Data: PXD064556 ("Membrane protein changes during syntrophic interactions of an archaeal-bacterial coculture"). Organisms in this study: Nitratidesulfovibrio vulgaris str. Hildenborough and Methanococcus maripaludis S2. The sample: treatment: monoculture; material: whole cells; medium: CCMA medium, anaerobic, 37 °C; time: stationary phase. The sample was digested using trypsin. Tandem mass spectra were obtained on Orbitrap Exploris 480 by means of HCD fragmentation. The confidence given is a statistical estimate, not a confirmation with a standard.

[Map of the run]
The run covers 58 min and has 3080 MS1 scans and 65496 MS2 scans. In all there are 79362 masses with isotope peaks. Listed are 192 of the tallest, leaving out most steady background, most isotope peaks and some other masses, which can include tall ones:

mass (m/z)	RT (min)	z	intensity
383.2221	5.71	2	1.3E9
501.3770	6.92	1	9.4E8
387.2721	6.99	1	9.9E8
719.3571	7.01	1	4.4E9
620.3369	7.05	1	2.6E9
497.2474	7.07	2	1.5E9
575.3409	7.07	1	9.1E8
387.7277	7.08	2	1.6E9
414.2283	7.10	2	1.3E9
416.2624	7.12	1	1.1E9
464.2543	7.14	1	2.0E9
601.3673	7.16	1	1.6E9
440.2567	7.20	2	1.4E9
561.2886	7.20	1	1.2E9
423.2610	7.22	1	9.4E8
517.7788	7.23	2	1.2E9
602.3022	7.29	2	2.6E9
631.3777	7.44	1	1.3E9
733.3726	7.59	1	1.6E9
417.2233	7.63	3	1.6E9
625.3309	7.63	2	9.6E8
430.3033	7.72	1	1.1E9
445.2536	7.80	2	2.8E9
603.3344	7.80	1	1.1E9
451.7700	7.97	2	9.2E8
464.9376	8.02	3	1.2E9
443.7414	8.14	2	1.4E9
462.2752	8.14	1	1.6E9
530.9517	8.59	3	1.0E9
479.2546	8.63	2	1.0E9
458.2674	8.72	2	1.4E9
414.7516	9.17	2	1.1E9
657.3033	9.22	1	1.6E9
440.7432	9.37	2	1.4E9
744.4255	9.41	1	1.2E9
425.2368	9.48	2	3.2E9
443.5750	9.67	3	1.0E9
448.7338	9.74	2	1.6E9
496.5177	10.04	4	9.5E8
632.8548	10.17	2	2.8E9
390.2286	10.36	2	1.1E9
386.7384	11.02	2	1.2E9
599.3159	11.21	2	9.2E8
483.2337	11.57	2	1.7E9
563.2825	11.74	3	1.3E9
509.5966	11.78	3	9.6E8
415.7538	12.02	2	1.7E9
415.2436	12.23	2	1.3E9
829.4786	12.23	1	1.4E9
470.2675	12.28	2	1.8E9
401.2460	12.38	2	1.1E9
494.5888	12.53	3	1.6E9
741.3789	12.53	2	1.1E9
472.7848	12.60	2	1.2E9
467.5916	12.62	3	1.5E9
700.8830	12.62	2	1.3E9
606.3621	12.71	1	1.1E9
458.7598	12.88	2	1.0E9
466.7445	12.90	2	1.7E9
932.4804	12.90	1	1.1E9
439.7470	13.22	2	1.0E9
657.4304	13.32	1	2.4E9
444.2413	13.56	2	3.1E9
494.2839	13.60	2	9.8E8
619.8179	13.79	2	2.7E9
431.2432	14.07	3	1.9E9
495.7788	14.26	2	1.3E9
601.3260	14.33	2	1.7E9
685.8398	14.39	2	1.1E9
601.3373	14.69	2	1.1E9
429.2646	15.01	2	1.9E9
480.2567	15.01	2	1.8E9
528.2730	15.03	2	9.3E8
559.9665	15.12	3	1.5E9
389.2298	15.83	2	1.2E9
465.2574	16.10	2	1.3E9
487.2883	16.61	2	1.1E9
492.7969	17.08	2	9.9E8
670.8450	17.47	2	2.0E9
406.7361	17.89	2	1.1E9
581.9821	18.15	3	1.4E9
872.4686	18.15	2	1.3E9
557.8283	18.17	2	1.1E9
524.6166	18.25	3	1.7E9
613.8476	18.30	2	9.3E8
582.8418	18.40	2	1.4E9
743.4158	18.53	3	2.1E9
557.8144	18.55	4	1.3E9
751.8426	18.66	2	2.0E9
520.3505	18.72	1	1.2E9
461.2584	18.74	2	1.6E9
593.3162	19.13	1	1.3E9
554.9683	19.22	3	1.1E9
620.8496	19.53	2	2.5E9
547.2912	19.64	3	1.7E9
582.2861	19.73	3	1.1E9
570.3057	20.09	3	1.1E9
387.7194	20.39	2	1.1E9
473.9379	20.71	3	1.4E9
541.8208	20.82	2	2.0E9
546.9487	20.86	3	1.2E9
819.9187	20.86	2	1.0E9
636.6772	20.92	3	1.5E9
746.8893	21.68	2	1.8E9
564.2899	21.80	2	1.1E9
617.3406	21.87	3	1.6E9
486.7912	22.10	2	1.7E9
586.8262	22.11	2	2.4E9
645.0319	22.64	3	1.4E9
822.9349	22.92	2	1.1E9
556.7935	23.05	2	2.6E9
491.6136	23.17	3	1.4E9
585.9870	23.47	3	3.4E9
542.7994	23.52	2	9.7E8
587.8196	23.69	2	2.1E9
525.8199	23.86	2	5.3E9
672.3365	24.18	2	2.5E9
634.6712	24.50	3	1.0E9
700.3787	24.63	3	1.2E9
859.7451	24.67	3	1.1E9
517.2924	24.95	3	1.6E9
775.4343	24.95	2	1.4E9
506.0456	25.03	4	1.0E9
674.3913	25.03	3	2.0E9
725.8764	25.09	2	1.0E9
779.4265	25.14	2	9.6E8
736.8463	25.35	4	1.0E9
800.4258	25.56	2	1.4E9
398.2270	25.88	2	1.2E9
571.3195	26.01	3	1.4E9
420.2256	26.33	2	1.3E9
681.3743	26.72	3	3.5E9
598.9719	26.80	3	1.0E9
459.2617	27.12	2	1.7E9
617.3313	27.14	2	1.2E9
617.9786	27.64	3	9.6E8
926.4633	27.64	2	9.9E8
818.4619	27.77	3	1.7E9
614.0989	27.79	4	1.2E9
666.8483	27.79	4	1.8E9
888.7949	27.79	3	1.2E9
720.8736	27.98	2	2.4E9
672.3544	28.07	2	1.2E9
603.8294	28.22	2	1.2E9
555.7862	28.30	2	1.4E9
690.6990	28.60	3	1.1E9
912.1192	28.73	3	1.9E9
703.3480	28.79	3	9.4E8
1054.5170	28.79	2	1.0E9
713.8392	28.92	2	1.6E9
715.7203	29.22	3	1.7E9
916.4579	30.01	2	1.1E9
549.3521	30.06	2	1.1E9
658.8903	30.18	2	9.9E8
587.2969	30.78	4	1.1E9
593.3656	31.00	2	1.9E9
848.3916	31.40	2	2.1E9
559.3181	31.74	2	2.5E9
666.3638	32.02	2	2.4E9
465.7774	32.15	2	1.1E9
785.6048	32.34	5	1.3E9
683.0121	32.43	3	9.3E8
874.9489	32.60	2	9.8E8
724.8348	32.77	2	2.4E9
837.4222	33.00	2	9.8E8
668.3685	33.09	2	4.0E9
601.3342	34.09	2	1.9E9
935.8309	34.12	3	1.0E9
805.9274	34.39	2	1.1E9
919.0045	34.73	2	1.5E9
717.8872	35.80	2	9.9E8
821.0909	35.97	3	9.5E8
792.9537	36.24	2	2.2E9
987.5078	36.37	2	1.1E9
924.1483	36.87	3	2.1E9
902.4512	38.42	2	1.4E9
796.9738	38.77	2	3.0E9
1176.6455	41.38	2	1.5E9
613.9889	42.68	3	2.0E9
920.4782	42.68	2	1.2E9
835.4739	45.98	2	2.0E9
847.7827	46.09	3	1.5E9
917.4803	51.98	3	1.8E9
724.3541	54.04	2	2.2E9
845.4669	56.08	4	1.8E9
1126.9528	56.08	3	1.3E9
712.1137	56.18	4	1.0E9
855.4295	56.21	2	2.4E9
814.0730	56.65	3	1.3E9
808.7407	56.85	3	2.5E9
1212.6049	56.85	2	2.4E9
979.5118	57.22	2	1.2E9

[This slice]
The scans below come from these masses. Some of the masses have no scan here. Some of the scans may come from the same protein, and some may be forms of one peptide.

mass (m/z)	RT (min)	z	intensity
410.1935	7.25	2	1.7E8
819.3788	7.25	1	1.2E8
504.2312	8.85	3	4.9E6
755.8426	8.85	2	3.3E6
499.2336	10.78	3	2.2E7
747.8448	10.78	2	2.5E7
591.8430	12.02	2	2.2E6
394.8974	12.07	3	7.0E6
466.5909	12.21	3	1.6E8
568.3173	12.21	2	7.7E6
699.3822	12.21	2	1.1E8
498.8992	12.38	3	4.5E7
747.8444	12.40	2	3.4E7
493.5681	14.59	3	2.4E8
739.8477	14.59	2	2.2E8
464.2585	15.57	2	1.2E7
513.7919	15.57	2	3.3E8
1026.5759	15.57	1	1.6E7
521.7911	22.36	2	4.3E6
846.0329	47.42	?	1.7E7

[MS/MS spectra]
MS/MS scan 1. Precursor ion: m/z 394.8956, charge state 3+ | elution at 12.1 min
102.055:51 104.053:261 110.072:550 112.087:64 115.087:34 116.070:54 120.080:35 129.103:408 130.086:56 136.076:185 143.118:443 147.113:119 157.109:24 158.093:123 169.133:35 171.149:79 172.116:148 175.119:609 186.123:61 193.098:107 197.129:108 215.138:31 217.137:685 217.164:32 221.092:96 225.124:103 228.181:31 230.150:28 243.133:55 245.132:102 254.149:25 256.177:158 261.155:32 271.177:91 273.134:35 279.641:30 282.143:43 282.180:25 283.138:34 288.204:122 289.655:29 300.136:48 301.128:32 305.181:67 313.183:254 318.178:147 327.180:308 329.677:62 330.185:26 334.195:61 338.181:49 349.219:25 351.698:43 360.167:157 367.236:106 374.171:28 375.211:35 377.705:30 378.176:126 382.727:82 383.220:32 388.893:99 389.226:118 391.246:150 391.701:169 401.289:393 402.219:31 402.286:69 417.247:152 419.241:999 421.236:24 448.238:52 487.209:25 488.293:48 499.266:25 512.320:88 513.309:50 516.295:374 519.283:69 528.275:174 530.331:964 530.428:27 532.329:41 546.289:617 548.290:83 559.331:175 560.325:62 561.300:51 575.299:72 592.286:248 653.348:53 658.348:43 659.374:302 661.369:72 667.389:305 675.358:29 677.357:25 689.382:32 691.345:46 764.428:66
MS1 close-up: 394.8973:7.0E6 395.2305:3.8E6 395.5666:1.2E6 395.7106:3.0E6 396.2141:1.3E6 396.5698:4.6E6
Possible sequences: {"RVYPHEILR": 0.99}
What each peak is:
  102.055 imm E
  110.072 imm H
  112.087 imm R-NH3
  120.080 b2-NH3++
  136.076 imm Y
  157.109 y1-H2O
  158.093 y1-NH3
  175.119 y1
  215.138 int EI-CO
  225.124 int EI-H2O
  228.181 a2
  243.133 int EI
  256.177 b2
  271.177 y2-NH3
  288.204 y2
  318.178 b5-H2O++
  327.180 b5++
  334.195 y5++
  382.727 y6++
  388.893 p-H2O+++
  389.226 p-NH3+++
  391.246 a3
  391.701 b6++
  401.289 y3
  402.219 b3-NH3
  419.241 b3
  448.238 b7++
  499.266 b4-NH3
  512.320 y4-H2O
  513.309 y4-NH3
  516.295 b4
  530.331 y4
  653.348 b5
  667.389 y5

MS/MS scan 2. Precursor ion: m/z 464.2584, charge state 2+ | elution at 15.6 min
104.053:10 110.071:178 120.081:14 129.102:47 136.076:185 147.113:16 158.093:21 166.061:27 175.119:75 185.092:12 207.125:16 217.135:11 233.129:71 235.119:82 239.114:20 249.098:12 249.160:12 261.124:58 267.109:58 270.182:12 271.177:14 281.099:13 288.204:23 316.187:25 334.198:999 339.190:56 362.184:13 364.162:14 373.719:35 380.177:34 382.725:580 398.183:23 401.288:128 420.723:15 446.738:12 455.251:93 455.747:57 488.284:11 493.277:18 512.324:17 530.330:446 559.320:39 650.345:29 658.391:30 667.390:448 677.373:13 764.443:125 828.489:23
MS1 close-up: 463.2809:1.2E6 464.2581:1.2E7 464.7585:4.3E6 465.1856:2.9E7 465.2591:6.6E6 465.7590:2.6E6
Against scan 1, this peptide measures about 255.16 Da lighter. Recurring here: that scan's y1, y2, y3, y4, y5, y5++ and y6++. Moved by the same mass: scan 1's b4 to 261.124 (b2 here), b5 to 398.183 (b3 here).
Possible sequences: {"YPHEILR": 0.99}
What each peak is:
  110.071 imm H
  136.076 imm Y
  158.093 y1-NH3
  175.119 y1
  207.125 int PH-CO
  233.129 a2
  235.119 int PH
  239.114 int HE-CO
  249.098 int HE-H2O
  261.124 b2
  267.109 int HE
  271.177 y2-NH3
  288.204 y2
  334.198 y5++
  364.162 int PHE
  373.719 y6-H2O++
  382.725 y6++
  398.183 b3
  401.288 y3
  455.251 p-H2O++
  455.747 p-NH3++
  493.277 int HEIL
  512.324 y4-H2O
  530.330 y4
  667.390 y5
  764.443 y6

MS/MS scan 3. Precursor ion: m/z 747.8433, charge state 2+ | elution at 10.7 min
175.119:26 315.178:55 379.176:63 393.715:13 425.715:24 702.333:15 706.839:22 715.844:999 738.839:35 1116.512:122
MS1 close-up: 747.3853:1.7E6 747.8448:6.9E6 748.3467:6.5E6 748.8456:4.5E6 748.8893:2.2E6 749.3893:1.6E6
Possible sequences: {"MAAGAGADRISDGM[Oxidation]R": 0.60}
What each peak is:
  175.119 y1
  315.178 y3-CH4SO
  379.176 y3
  393.715 y7-CH4SO++
  425.715 y7++
  715.844 p-CH4SO++
  738.839 p-H2O++
  1116.512 b12

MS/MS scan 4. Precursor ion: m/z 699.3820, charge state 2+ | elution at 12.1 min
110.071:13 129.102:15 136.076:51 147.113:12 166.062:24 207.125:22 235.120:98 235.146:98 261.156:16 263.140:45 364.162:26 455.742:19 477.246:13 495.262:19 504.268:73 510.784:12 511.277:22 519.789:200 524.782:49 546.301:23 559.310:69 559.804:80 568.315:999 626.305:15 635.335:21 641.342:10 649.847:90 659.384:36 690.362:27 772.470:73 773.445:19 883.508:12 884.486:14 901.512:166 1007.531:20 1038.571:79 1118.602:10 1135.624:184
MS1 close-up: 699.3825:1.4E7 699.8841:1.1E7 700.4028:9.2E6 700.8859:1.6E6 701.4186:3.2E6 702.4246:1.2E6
Possible sequences: {"VYPHEILRENK": 0.99}
What each peak is:
  110.071 imm H
  129.102 y1-H2O
  136.076 imm Y
  147.113 y1
  207.125 int PH-CO
  235.120 int PH
  235.146 a2
  261.156 y2
  263.140 b2
  364.162 int PHE
  477.246 int PHEI
  510.784 y8-H2O++
  511.277 y8-NH3++
  519.789 y8++
  546.301 y4
  559.310 y9-H2O++
  559.804 y9-NH3++
  568.315 y9++
  649.847 y10++
  659.384 y5
  772.470 y6
  883.508 y7-H2O
  884.486 y7-NH3
  901.512 y7
  1038.571 y8
  1118.602 y9-NH3
  1135.624 y9

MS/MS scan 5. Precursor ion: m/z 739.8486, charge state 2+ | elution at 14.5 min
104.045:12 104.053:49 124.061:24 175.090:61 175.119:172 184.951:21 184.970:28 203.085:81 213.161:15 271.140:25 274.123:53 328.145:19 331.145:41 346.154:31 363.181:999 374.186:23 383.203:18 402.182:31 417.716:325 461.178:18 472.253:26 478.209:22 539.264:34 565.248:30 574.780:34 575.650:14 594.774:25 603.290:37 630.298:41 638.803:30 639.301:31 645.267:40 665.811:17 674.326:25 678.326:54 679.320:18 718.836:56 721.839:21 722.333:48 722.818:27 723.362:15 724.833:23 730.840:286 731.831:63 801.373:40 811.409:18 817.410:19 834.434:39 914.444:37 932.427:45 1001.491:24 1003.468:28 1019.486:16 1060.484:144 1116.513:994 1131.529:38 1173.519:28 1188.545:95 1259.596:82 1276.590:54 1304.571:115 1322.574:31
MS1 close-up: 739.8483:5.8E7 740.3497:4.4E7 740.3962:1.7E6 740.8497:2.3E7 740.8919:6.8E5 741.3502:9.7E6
Possible sequences: {"MAAGAGADRISDGMR": 0.99}
What each peak is:
  104.053 imm M
  175.090 a2
  175.119 y1
  203.085 b2
  271.140 int AAGA
  274.123 b3
  331.145 b4
  346.154 y3-NH3
  363.181 y3
  374.186 a5
  402.182 b5
  417.716 y7++
  461.178 y4-NH3
  472.253 int DRIS
  478.209 y4
  539.264 y10++
  574.780 y11++
  594.774 y12-NH3++
  603.290 y12++
  630.298 y13-NH3++
  638.803 y13++
  639.301 y13++ isotope
  645.267 b8
  665.811 y14-NH3++
  674.326 y14++
  678.326 y6
  730.840 p-H2O++
  801.373 b9
  834.434 y7
  914.444 b10
  932.427 y8-NH3
  1001.491 b11
  1003.468 y9-NH3
  1060.484 y10-NH3
  1116.513 b12
  1131.529 y11-NH3
  1188.545 y12-NH3
  1259.596 y13-NH3
  1304.571 b14

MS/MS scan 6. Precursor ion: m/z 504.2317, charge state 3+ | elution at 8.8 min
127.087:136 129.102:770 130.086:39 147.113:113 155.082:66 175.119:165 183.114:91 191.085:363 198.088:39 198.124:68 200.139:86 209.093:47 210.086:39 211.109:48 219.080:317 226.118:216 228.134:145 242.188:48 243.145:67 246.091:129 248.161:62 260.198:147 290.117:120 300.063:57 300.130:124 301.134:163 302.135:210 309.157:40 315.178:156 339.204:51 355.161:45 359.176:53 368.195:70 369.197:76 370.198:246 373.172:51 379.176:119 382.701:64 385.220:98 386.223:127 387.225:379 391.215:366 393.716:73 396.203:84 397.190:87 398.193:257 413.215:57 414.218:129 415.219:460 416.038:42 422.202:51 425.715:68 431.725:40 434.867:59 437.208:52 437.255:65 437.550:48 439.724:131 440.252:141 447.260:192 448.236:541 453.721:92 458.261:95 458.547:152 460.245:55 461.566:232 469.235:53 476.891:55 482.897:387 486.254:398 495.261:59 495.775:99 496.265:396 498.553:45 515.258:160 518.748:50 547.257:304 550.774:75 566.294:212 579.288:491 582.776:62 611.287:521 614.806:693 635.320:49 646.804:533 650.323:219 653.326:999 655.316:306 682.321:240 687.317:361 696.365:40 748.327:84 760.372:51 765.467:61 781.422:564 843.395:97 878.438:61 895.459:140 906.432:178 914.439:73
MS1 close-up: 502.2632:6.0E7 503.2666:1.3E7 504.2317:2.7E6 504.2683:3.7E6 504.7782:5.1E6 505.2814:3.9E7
Possible sequences: {"M[Oxidation]AAGAGADRISDGM[Oxidation]R": 0.99}
What each peak is:
  155.082 b2-CH4SO
  175.119 y1
  191.085 a2
  219.080 b2
  226.118 b3-CH4SO
  290.117 b3
  315.178 y3-CH4SO
  379.176 y3
  393.716 y7-CH4SO++
  425.715 y7++
  482.897 p-CH4SO+++
  498.553 p-NH3+++
  515.258 y10-CH4SO++
  518.748 y9++
  547.257 y10++
  550.774 y11-CH4SO++
  579.288 y12-CH4SO++
  582.776 y11++
  611.287 y12++
  614.806 y13-CH4SO++
  646.804 y13++
  650.323 y14-CH4SO++
  682.321 y14++
Probable co-eluting peptide: LNKSEYVR/2 at m/z 504.78, with b2 228.134, y3 437.255, y4 566.294, y5 653.326, y6 781.422, y7 895.459

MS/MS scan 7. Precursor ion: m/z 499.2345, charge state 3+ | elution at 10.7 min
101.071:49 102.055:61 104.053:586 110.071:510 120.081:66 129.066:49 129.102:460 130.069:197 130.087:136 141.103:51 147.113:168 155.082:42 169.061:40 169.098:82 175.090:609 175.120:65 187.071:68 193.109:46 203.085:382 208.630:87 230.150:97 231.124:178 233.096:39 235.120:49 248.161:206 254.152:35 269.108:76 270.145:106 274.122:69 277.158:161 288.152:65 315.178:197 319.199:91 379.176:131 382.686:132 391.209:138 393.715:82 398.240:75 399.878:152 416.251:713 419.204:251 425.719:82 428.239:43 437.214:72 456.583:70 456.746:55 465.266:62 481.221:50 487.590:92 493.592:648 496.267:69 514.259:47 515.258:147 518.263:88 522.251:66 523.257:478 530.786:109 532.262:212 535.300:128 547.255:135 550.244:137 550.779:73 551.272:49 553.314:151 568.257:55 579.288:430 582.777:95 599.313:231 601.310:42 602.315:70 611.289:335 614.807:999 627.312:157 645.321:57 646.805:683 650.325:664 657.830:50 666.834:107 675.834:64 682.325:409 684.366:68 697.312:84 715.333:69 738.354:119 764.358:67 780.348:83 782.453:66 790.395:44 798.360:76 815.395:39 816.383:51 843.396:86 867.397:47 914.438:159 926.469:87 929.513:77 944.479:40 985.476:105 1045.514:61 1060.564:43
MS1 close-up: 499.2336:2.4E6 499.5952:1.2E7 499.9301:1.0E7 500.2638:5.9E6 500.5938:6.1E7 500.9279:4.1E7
Possible sequences: {"MAAGAGADRISDGM[Oxidation]R selected as M+1": 0.99}
What each peak is:
  104.053 imm M
  175.090 a2
  175.120 y1
  203.085 b2
  274.122 b3
  315.178 y3-CH4SO
  379.176 y3
  393.715 y7-CH4SO++
  425.719 y7++
  515.258 y10-CH4SO++
  547.255 y10++
  550.244 b12-NH3++
  550.779 y11-CH4SO++
  579.288 y12-CH4SO++
  582.777 y11++
  611.289 y12++
  614.807 y13-CH4SO++
  646.805 y13++
  650.325 y14-CH4SO++
  682.325 y14++
  914.438 b10

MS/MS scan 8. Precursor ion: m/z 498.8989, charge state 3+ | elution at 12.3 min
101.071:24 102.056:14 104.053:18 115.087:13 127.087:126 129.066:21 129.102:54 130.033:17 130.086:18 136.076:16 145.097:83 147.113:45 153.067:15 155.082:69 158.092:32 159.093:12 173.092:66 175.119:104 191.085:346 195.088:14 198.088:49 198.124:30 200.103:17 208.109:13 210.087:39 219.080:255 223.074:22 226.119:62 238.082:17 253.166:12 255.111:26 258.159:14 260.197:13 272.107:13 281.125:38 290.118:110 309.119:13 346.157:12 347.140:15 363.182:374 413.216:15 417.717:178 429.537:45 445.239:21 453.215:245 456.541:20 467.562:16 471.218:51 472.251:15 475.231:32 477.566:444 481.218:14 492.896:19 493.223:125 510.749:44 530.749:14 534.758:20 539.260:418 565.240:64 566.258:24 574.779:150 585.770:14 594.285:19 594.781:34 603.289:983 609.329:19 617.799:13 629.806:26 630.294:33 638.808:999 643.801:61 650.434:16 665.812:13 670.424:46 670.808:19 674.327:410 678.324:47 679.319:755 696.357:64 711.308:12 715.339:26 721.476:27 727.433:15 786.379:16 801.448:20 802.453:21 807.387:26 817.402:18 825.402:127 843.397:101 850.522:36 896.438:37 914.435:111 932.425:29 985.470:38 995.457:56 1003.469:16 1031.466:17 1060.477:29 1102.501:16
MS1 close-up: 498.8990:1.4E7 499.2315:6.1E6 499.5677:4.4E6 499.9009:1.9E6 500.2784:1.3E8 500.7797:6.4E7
Relative to scan 6, this peptide measures about 16.00 Da lighter. Shared peaks include scan 6's b2, b3 and y1. Shifted by that mass, divided by the ion's charge: scan 6's y3 to 363.182, y7++ to 417.717, y9++ to 510.749, y10++ to 539.260, y11++ to 574.779.
Possible sequences: {"M[Oxidation]AAGAGADRISDGMR": 0.99}
What each peak is:
  101.071 int AG-CO
  104.053 imm M
  129.066 int AG
  155.082 b2-CH4SO
  158.092 y1-NH3
  175.119 y1
  191.085 a2
  200.103 int AAG
  219.080 b2
  226.119 b3-CH4SO
  272.107 b3-H2O
  290.118 b3
  346.157 y3-NH3
  347.140 b4
  363.182 y3
  417.717 y7++
  472.251 int DRIS
  475.231 y8++
  477.566 p-CH4SO+++
  492.896 p-H2O+++
  493.223 p-NH3+++
  510.749 y9++
  530.749 y10-NH3++
  539.260 y10++
  565.240 y5
  574.779 y11++
  594.285 y12-H2O++
  594.781 y12-NH3++
  603.289 y12++
  629.806 y13-H2O++
  630.294 y13-NH3++
  638.808 y13++
  665.812 y14-NH3++
  674.327 y14++
  678.324 y6
  817.402 y7-NH3
  932.425 y8-NH3
  1003.469 y9-NH3
  1060.477 y10-NH3

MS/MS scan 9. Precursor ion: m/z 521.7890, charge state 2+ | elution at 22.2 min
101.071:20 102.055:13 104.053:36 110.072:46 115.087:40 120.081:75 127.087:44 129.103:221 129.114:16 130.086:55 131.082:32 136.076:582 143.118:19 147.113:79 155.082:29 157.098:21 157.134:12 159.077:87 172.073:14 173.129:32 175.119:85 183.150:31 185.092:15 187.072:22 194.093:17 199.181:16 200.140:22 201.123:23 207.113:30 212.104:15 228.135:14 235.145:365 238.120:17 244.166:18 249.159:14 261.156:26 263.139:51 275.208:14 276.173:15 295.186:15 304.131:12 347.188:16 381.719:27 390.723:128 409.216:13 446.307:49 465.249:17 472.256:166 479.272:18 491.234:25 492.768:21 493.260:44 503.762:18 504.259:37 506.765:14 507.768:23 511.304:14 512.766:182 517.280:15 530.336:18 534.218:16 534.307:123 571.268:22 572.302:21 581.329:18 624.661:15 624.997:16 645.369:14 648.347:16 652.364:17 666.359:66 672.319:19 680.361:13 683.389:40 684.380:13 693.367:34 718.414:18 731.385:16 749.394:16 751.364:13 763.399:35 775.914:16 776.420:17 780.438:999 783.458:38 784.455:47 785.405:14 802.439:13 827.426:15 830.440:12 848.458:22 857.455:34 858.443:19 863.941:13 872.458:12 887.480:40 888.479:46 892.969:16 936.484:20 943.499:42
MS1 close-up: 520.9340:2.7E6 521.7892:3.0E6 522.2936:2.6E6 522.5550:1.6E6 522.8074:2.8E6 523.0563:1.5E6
Against scan 4, the neutral mass is about 355.19 Da lighter. The peaks in common include scan 4's b2. Moved by the same mass, divided by the ion's charge: scan 4's y8 to 683.389 (y5 here), y9 to 780.438 (y6 here), y9++ to 390.723 (y6++ here), y10++ to 472.256 (y7++ here).
Possible sequences: {"VYPH[Oxidation]EILR": 0.55}
What each peak is:
  102.055 imm E
  110.072 imm H
  129.114 imm R
  136.076 imm Y
  175.119 y1
  235.145 a2
  263.139 b2
  381.719 y6-H2O++
  390.723 y6++
  472.256 y7++
  530.336 y4
  666.359 y5-NH3
  683.389 y5
  780.438 y6
  943.499 y7

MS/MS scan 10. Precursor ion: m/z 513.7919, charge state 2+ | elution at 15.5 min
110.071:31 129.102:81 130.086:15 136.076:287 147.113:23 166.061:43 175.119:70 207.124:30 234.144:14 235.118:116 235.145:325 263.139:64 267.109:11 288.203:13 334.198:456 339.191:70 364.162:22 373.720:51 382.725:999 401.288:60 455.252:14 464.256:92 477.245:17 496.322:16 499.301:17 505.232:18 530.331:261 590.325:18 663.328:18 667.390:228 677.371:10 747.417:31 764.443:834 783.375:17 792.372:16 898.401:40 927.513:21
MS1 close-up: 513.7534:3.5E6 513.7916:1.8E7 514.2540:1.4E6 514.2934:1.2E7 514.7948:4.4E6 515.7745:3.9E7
Against scan 2, this peptide measures about 99.07 Da heavier. The two peak together, so the shorter may have broken off the longer in the ion source. The peaks in common include scan 2's y1, y2, y3, y4, y5, y5++, y6 and y6++.
Possible sequences: {"VYPHEILR": 0.99}
What each peak is:
  110.071 imm H
  136.076 imm Y
  175.119 y1
  207.124 int PH-CO
  235.118 int PH
  235.145 a2
  263.139 b2
  267.109 int HE
  288.203 y2
  334.198 y5++
  364.162 int PHE
  373.720 y6-H2O++
  382.725 y6++
  401.288 y3
  455.252 y7-H2O++
  464.256 y7++
  477.245 int PHEI
  530.331 y4
  667.390 y5
  747.417 y6-NH3
  764.443 y6
  927.513 y7

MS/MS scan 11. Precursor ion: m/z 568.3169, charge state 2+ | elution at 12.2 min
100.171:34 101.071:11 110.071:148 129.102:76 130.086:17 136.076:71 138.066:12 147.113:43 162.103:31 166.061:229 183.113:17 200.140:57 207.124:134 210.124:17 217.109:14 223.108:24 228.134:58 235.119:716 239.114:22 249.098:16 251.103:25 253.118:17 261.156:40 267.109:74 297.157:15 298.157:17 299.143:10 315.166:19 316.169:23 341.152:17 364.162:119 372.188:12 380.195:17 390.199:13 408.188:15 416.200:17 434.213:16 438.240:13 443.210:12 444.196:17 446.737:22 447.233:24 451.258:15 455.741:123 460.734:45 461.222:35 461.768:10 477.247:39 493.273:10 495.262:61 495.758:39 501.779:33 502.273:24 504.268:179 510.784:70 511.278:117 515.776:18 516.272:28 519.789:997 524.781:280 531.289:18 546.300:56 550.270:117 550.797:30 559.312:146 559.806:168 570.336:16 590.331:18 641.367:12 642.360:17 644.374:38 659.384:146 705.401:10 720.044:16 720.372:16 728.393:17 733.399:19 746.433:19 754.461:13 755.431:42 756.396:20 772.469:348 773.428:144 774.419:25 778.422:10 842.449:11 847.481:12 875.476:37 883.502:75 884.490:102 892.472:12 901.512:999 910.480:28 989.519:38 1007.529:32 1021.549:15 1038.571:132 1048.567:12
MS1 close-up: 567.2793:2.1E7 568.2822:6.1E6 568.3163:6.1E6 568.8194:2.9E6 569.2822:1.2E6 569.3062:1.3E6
Compared with scan 4, the neutral mass is about 262.13 Da lighter. The two peak together, so the shorter may have broken off the longer in the ion source. Shared peaks include that scan's y1, y2, y4, y5, y6, y7, y8 and y8++.
Possible sequences: {"PHEILRENK": 0.99}
What each peak is:
  110.071 imm H
  129.102 y1-H2O
  130.086 y1-NH3
  147.113 y1
  207.124 a2
  217.109 b2-H2O
  235.119 b2
  239.114 int HE-CO
  249.098 int HE-H2O
  261.156 y2
  267.109 int HE
  364.162 b3
  372.188 y3-H2O
  380.195 int HEI
  390.199 y3
  438.240 b7++
  451.258 y7++
  477.247 b4
  495.262 b8++
  510.784 y8-H2O++
  511.278 y8-NH3++
  519.789 y8++
  546.300 y4
  559.312 p-H2O++
  559.806 p-NH3++
  590.331 b5
  642.360 y5-NH3
  659.384 y5
  746.433 b6
  754.461 y6-H2O
  772.469 y6
  847.481 a7
  875.476 b7
  883.502 y7-H2O
  884.490 y7-NH3
  901.512 y7
  989.519 b8
  1021.549 y8-NH3
  1038.571 y8

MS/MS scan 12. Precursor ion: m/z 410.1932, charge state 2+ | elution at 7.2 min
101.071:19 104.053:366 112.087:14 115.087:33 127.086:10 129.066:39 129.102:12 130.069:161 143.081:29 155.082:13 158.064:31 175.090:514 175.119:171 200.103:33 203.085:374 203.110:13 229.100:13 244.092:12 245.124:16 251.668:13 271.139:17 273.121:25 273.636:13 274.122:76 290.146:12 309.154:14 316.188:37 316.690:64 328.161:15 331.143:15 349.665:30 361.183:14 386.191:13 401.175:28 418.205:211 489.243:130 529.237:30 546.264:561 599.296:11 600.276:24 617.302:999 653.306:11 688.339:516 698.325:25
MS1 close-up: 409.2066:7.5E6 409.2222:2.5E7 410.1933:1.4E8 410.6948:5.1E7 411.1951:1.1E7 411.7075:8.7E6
Relative to scan 5, the neutral mass is about 659.31 Da lighter. Recurring here: that scan's b2, b3, b4 and y1. Shifted by that mass, divided by the ion's charge: scan 5's y11++ to 245.124 (y5++ here), y12++ to 273.636 (y6++ here), y13++ to 309.154 (y7++ here).
Possible sequences: {"MAAGAGADR": 0.99}
What each peak is:
  101.071 int AG-CO
  104.053 imm M
  112.087 imm R-NH3
  115.087 int AA-CO
  129.066 int AG
  143.081 int AA
  175.090 a2
  175.119 y1
  200.103 int AAG
  203.085 b2
  244.092 int GAD
  245.124 y5++
  271.139 int AAGA
  273.121 y2-NH3
  273.636 y6++
  274.122 b3
  290.146 y2
  309.154 y7++
  331.143 b4
  361.183 y3
  401.175 y4-NH3
  418.205 y4
  489.243 y5
  529.237 y6-NH3
  546.264 y6
  599.296 y7-H2O
  600.276 y7-NH3
  617.302 y7
  688.339 y8

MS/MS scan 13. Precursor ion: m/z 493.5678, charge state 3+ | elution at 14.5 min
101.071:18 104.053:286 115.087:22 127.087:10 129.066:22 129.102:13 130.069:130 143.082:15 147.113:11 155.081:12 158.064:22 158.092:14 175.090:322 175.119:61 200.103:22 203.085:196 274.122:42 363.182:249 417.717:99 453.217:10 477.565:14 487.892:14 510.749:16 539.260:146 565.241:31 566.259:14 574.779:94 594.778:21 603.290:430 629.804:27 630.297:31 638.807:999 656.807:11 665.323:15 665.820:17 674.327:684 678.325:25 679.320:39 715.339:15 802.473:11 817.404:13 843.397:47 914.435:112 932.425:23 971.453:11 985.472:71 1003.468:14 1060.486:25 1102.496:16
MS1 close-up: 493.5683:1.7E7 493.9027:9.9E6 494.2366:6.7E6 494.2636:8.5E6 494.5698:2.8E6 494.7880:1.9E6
Same neutral mass as scan 5, at another charge and at about the same time. Shared peaks include that scan's y3, y6, y7++, y10++, y11++, y12++, y13++ and y14++.
Possible sequences: {"MAAGAGADRISDGMR": 0.99}
What each peak is:
  101.071 int AG-CO
  104.053 imm M
  115.087 int AA-CO
  129.066 int AG
  143.082 int AA
  158.092 y1-NH3
  175.090 a2
  175.119 y1
  200.103 int AAG
  203.085 b2
  274.122 b3
  363.182 y3
  417.717 y7++
  487.892 p-NH3+++
  510.749 y9++
  539.260 y10++
  565.241 y5
  566.259 y11-NH3++
  574.779 y11++
  594.778 y12-NH3++
  603.290 y12++
  629.804 y13-H2O++
  630.297 y13-NH3++
  638.807 y13++
  665.323 y14-H2O++
  665.820 y14-NH3++
  674.327 y14++
  678.325 y6
  817.404 y7-NH3
  932.425 y8-NH3
  1003.468 y9-NH3
  1060.486 y10-NH3

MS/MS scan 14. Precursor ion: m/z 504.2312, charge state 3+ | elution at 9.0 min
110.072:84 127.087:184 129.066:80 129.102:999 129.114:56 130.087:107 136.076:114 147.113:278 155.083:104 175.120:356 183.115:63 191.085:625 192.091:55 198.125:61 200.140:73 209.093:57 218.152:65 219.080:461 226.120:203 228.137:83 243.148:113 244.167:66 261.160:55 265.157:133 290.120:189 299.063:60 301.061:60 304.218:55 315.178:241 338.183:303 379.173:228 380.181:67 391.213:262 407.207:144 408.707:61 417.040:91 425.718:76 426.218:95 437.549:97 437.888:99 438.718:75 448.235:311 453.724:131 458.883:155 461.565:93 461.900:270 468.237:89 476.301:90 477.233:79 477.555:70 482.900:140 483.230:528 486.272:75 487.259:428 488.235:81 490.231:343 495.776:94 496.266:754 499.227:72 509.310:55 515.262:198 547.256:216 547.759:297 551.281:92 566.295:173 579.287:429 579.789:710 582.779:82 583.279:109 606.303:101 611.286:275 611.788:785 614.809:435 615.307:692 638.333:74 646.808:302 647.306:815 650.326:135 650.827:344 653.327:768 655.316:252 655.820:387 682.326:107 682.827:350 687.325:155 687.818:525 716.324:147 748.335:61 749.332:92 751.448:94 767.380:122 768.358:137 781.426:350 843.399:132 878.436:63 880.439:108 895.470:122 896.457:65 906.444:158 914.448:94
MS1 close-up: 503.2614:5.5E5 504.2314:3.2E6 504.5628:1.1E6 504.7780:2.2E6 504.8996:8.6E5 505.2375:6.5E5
Same precursor as scan 6 and at about the same time. The peaks in common include scan 6's y1, y3, y7++, y10++, y11++, y12++, y13++ and y14++.
Possible sequences: {"M[Oxidation]AAGAGADRISDGM[Oxidation]R": 0.99}
What each peak is:
  129.114 imm R
  155.083 b2-CH4SO
  175.120 y1
  191.085 a2
  192.091 a2 isotope
  219.080 b2
  226.120 b3-CH4SO
  290.120 b3
  315.178 y3-CH4SO
  379.173 y3
  425.718 y7++
  482.900 p-CH4SO+++
  483.230 y8++
  515.262 y10-CH4SO++
  547.256 y10++
  579.287 y12-CH4SO++
  582.779 y11++
  583.279 y11++ isotope
  611.286 y12++
  614.809 y13-CH4SO++
  646.808 y13++
  650.326 y14-CH4SO++
  682.326 y14++
Probable co-eluting peptide: LNKSEYVR/2 at m/z 504.78, with b2 228.137, y4 566.295, y5 653.327, y6 781.426, y7 895.470

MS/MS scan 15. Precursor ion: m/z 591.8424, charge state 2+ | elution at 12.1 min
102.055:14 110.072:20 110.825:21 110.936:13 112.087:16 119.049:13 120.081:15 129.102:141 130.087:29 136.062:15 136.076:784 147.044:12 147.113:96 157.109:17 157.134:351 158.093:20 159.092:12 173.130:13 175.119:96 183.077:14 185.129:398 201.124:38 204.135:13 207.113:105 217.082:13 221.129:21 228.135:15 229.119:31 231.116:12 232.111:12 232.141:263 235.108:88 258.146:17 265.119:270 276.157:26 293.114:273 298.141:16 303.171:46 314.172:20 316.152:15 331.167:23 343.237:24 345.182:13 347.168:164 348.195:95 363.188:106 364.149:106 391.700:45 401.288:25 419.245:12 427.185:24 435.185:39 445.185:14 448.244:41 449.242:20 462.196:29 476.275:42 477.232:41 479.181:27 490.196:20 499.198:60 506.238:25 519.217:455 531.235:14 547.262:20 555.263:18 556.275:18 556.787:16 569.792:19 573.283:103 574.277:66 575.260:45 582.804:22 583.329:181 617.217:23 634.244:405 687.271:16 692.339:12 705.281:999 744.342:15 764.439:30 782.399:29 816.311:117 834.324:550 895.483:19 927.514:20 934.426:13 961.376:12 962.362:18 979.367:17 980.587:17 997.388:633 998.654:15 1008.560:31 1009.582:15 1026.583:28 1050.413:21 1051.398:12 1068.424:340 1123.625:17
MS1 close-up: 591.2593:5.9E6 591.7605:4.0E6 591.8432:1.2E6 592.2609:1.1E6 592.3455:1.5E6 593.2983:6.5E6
Same neutral mass as scan 1, in a different charge state and at about the same time. Shared peaks include scan 1's b3, b6++, b7++, y1 and y3.
Possible sequences: {"RVYPHEILR": 0.50}
What each peak is:
  102.055 imm E
  110.072 imm H
  112.087 imm R-NH3
  136.076 imm Y
  157.109 y1-H2O
  158.093 y1-NH3
  175.119 y1
  391.700 b6++
  401.288 y3
  419.245 b3
  448.244 b7++
  583.329 p-NH3++
  764.439 y6
  782.399 b6
  895.483 b7
  927.514 y7
  1008.560 b8
  1026.583 y8

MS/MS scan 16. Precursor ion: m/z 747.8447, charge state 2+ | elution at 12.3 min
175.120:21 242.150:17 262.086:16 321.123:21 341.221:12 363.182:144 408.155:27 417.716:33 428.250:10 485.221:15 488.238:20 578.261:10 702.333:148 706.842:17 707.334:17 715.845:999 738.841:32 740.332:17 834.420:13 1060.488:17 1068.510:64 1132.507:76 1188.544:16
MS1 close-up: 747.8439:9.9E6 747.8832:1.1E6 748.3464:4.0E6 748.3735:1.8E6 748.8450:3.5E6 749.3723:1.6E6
Same neutral mass as scan 8, at another charge and at about the same time. Shared peaks include scan 8's y1, y3 and y7++.
Possible sequences: {"M[Oxidation]AAGAGADRISDGMR": 0.60}
What each peak is:
  175.120 y1
  363.182 y3
  417.716 y7++
  715.845 p-CH4SO++
  738.841 p-H2O++
  834.420 y7
  1060.488 y10-NH3
  1068.510 b12-CH4SO
  1132.507 b12
  1188.544 y12-NH3

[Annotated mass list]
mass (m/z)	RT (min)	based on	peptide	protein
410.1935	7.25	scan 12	MAAGAGADR	rpl10e
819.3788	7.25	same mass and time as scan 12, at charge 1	MAAGAGADR	rpl10e
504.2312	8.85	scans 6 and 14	M[Oxidation]AAGAGADRISDGM[Oxidation]R	rpl10e
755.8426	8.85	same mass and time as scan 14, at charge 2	M[Oxidation]AAGAGADRISDGM[Oxidation]R	rpl10e
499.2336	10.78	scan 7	MAAGAGADRISDGM[Oxidation]R selected as M+1	rpl10e
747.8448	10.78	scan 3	MAAGAGADRISDGM[Oxidation]R (uncertain)	rpl10e, if the peptide is right
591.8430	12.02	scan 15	RVYPHEILR (uncertain)	rpl10e, if the peptide is right
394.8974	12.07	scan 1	RVYPHEILR	rpl10e
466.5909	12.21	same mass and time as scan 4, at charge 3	VYPHEILRENK	rpl10e
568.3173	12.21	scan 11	PHEILRENK	rpl10e
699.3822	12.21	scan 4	VYPHEILRENK	rpl10e
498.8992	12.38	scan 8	M[Oxidation]AAGAGADRISDGMR	rpl10e
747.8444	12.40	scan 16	M[Oxidation]AAGAGADRISDGMR (uncertain)	rpl10e, if the peptide is right
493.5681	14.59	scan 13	MAAGAGADRISDGMR	rpl10e
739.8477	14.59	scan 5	MAAGAGADRISDGMR	rpl10e
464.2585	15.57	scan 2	YPHEILR	rpl10e
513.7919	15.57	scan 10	VYPHEILR	rpl10e
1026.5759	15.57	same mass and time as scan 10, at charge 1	VYPHEILR	rpl10e
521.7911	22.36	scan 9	VYPH[Oxidation]EILR (uncertain)	rpl10e, if the peptide is right
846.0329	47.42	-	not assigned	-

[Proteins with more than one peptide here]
- Scans 1, 2, 4, 5, 6, 7, 8, 10, 11, 12, 13 and 14: 7 peptides of Large ribosomal subunit protein uL16 (rpl10e, Q6LXR0). These scans cover residues 87-113 of its 173 residues. Scans 3, 9, 15 and 16 may belong here too.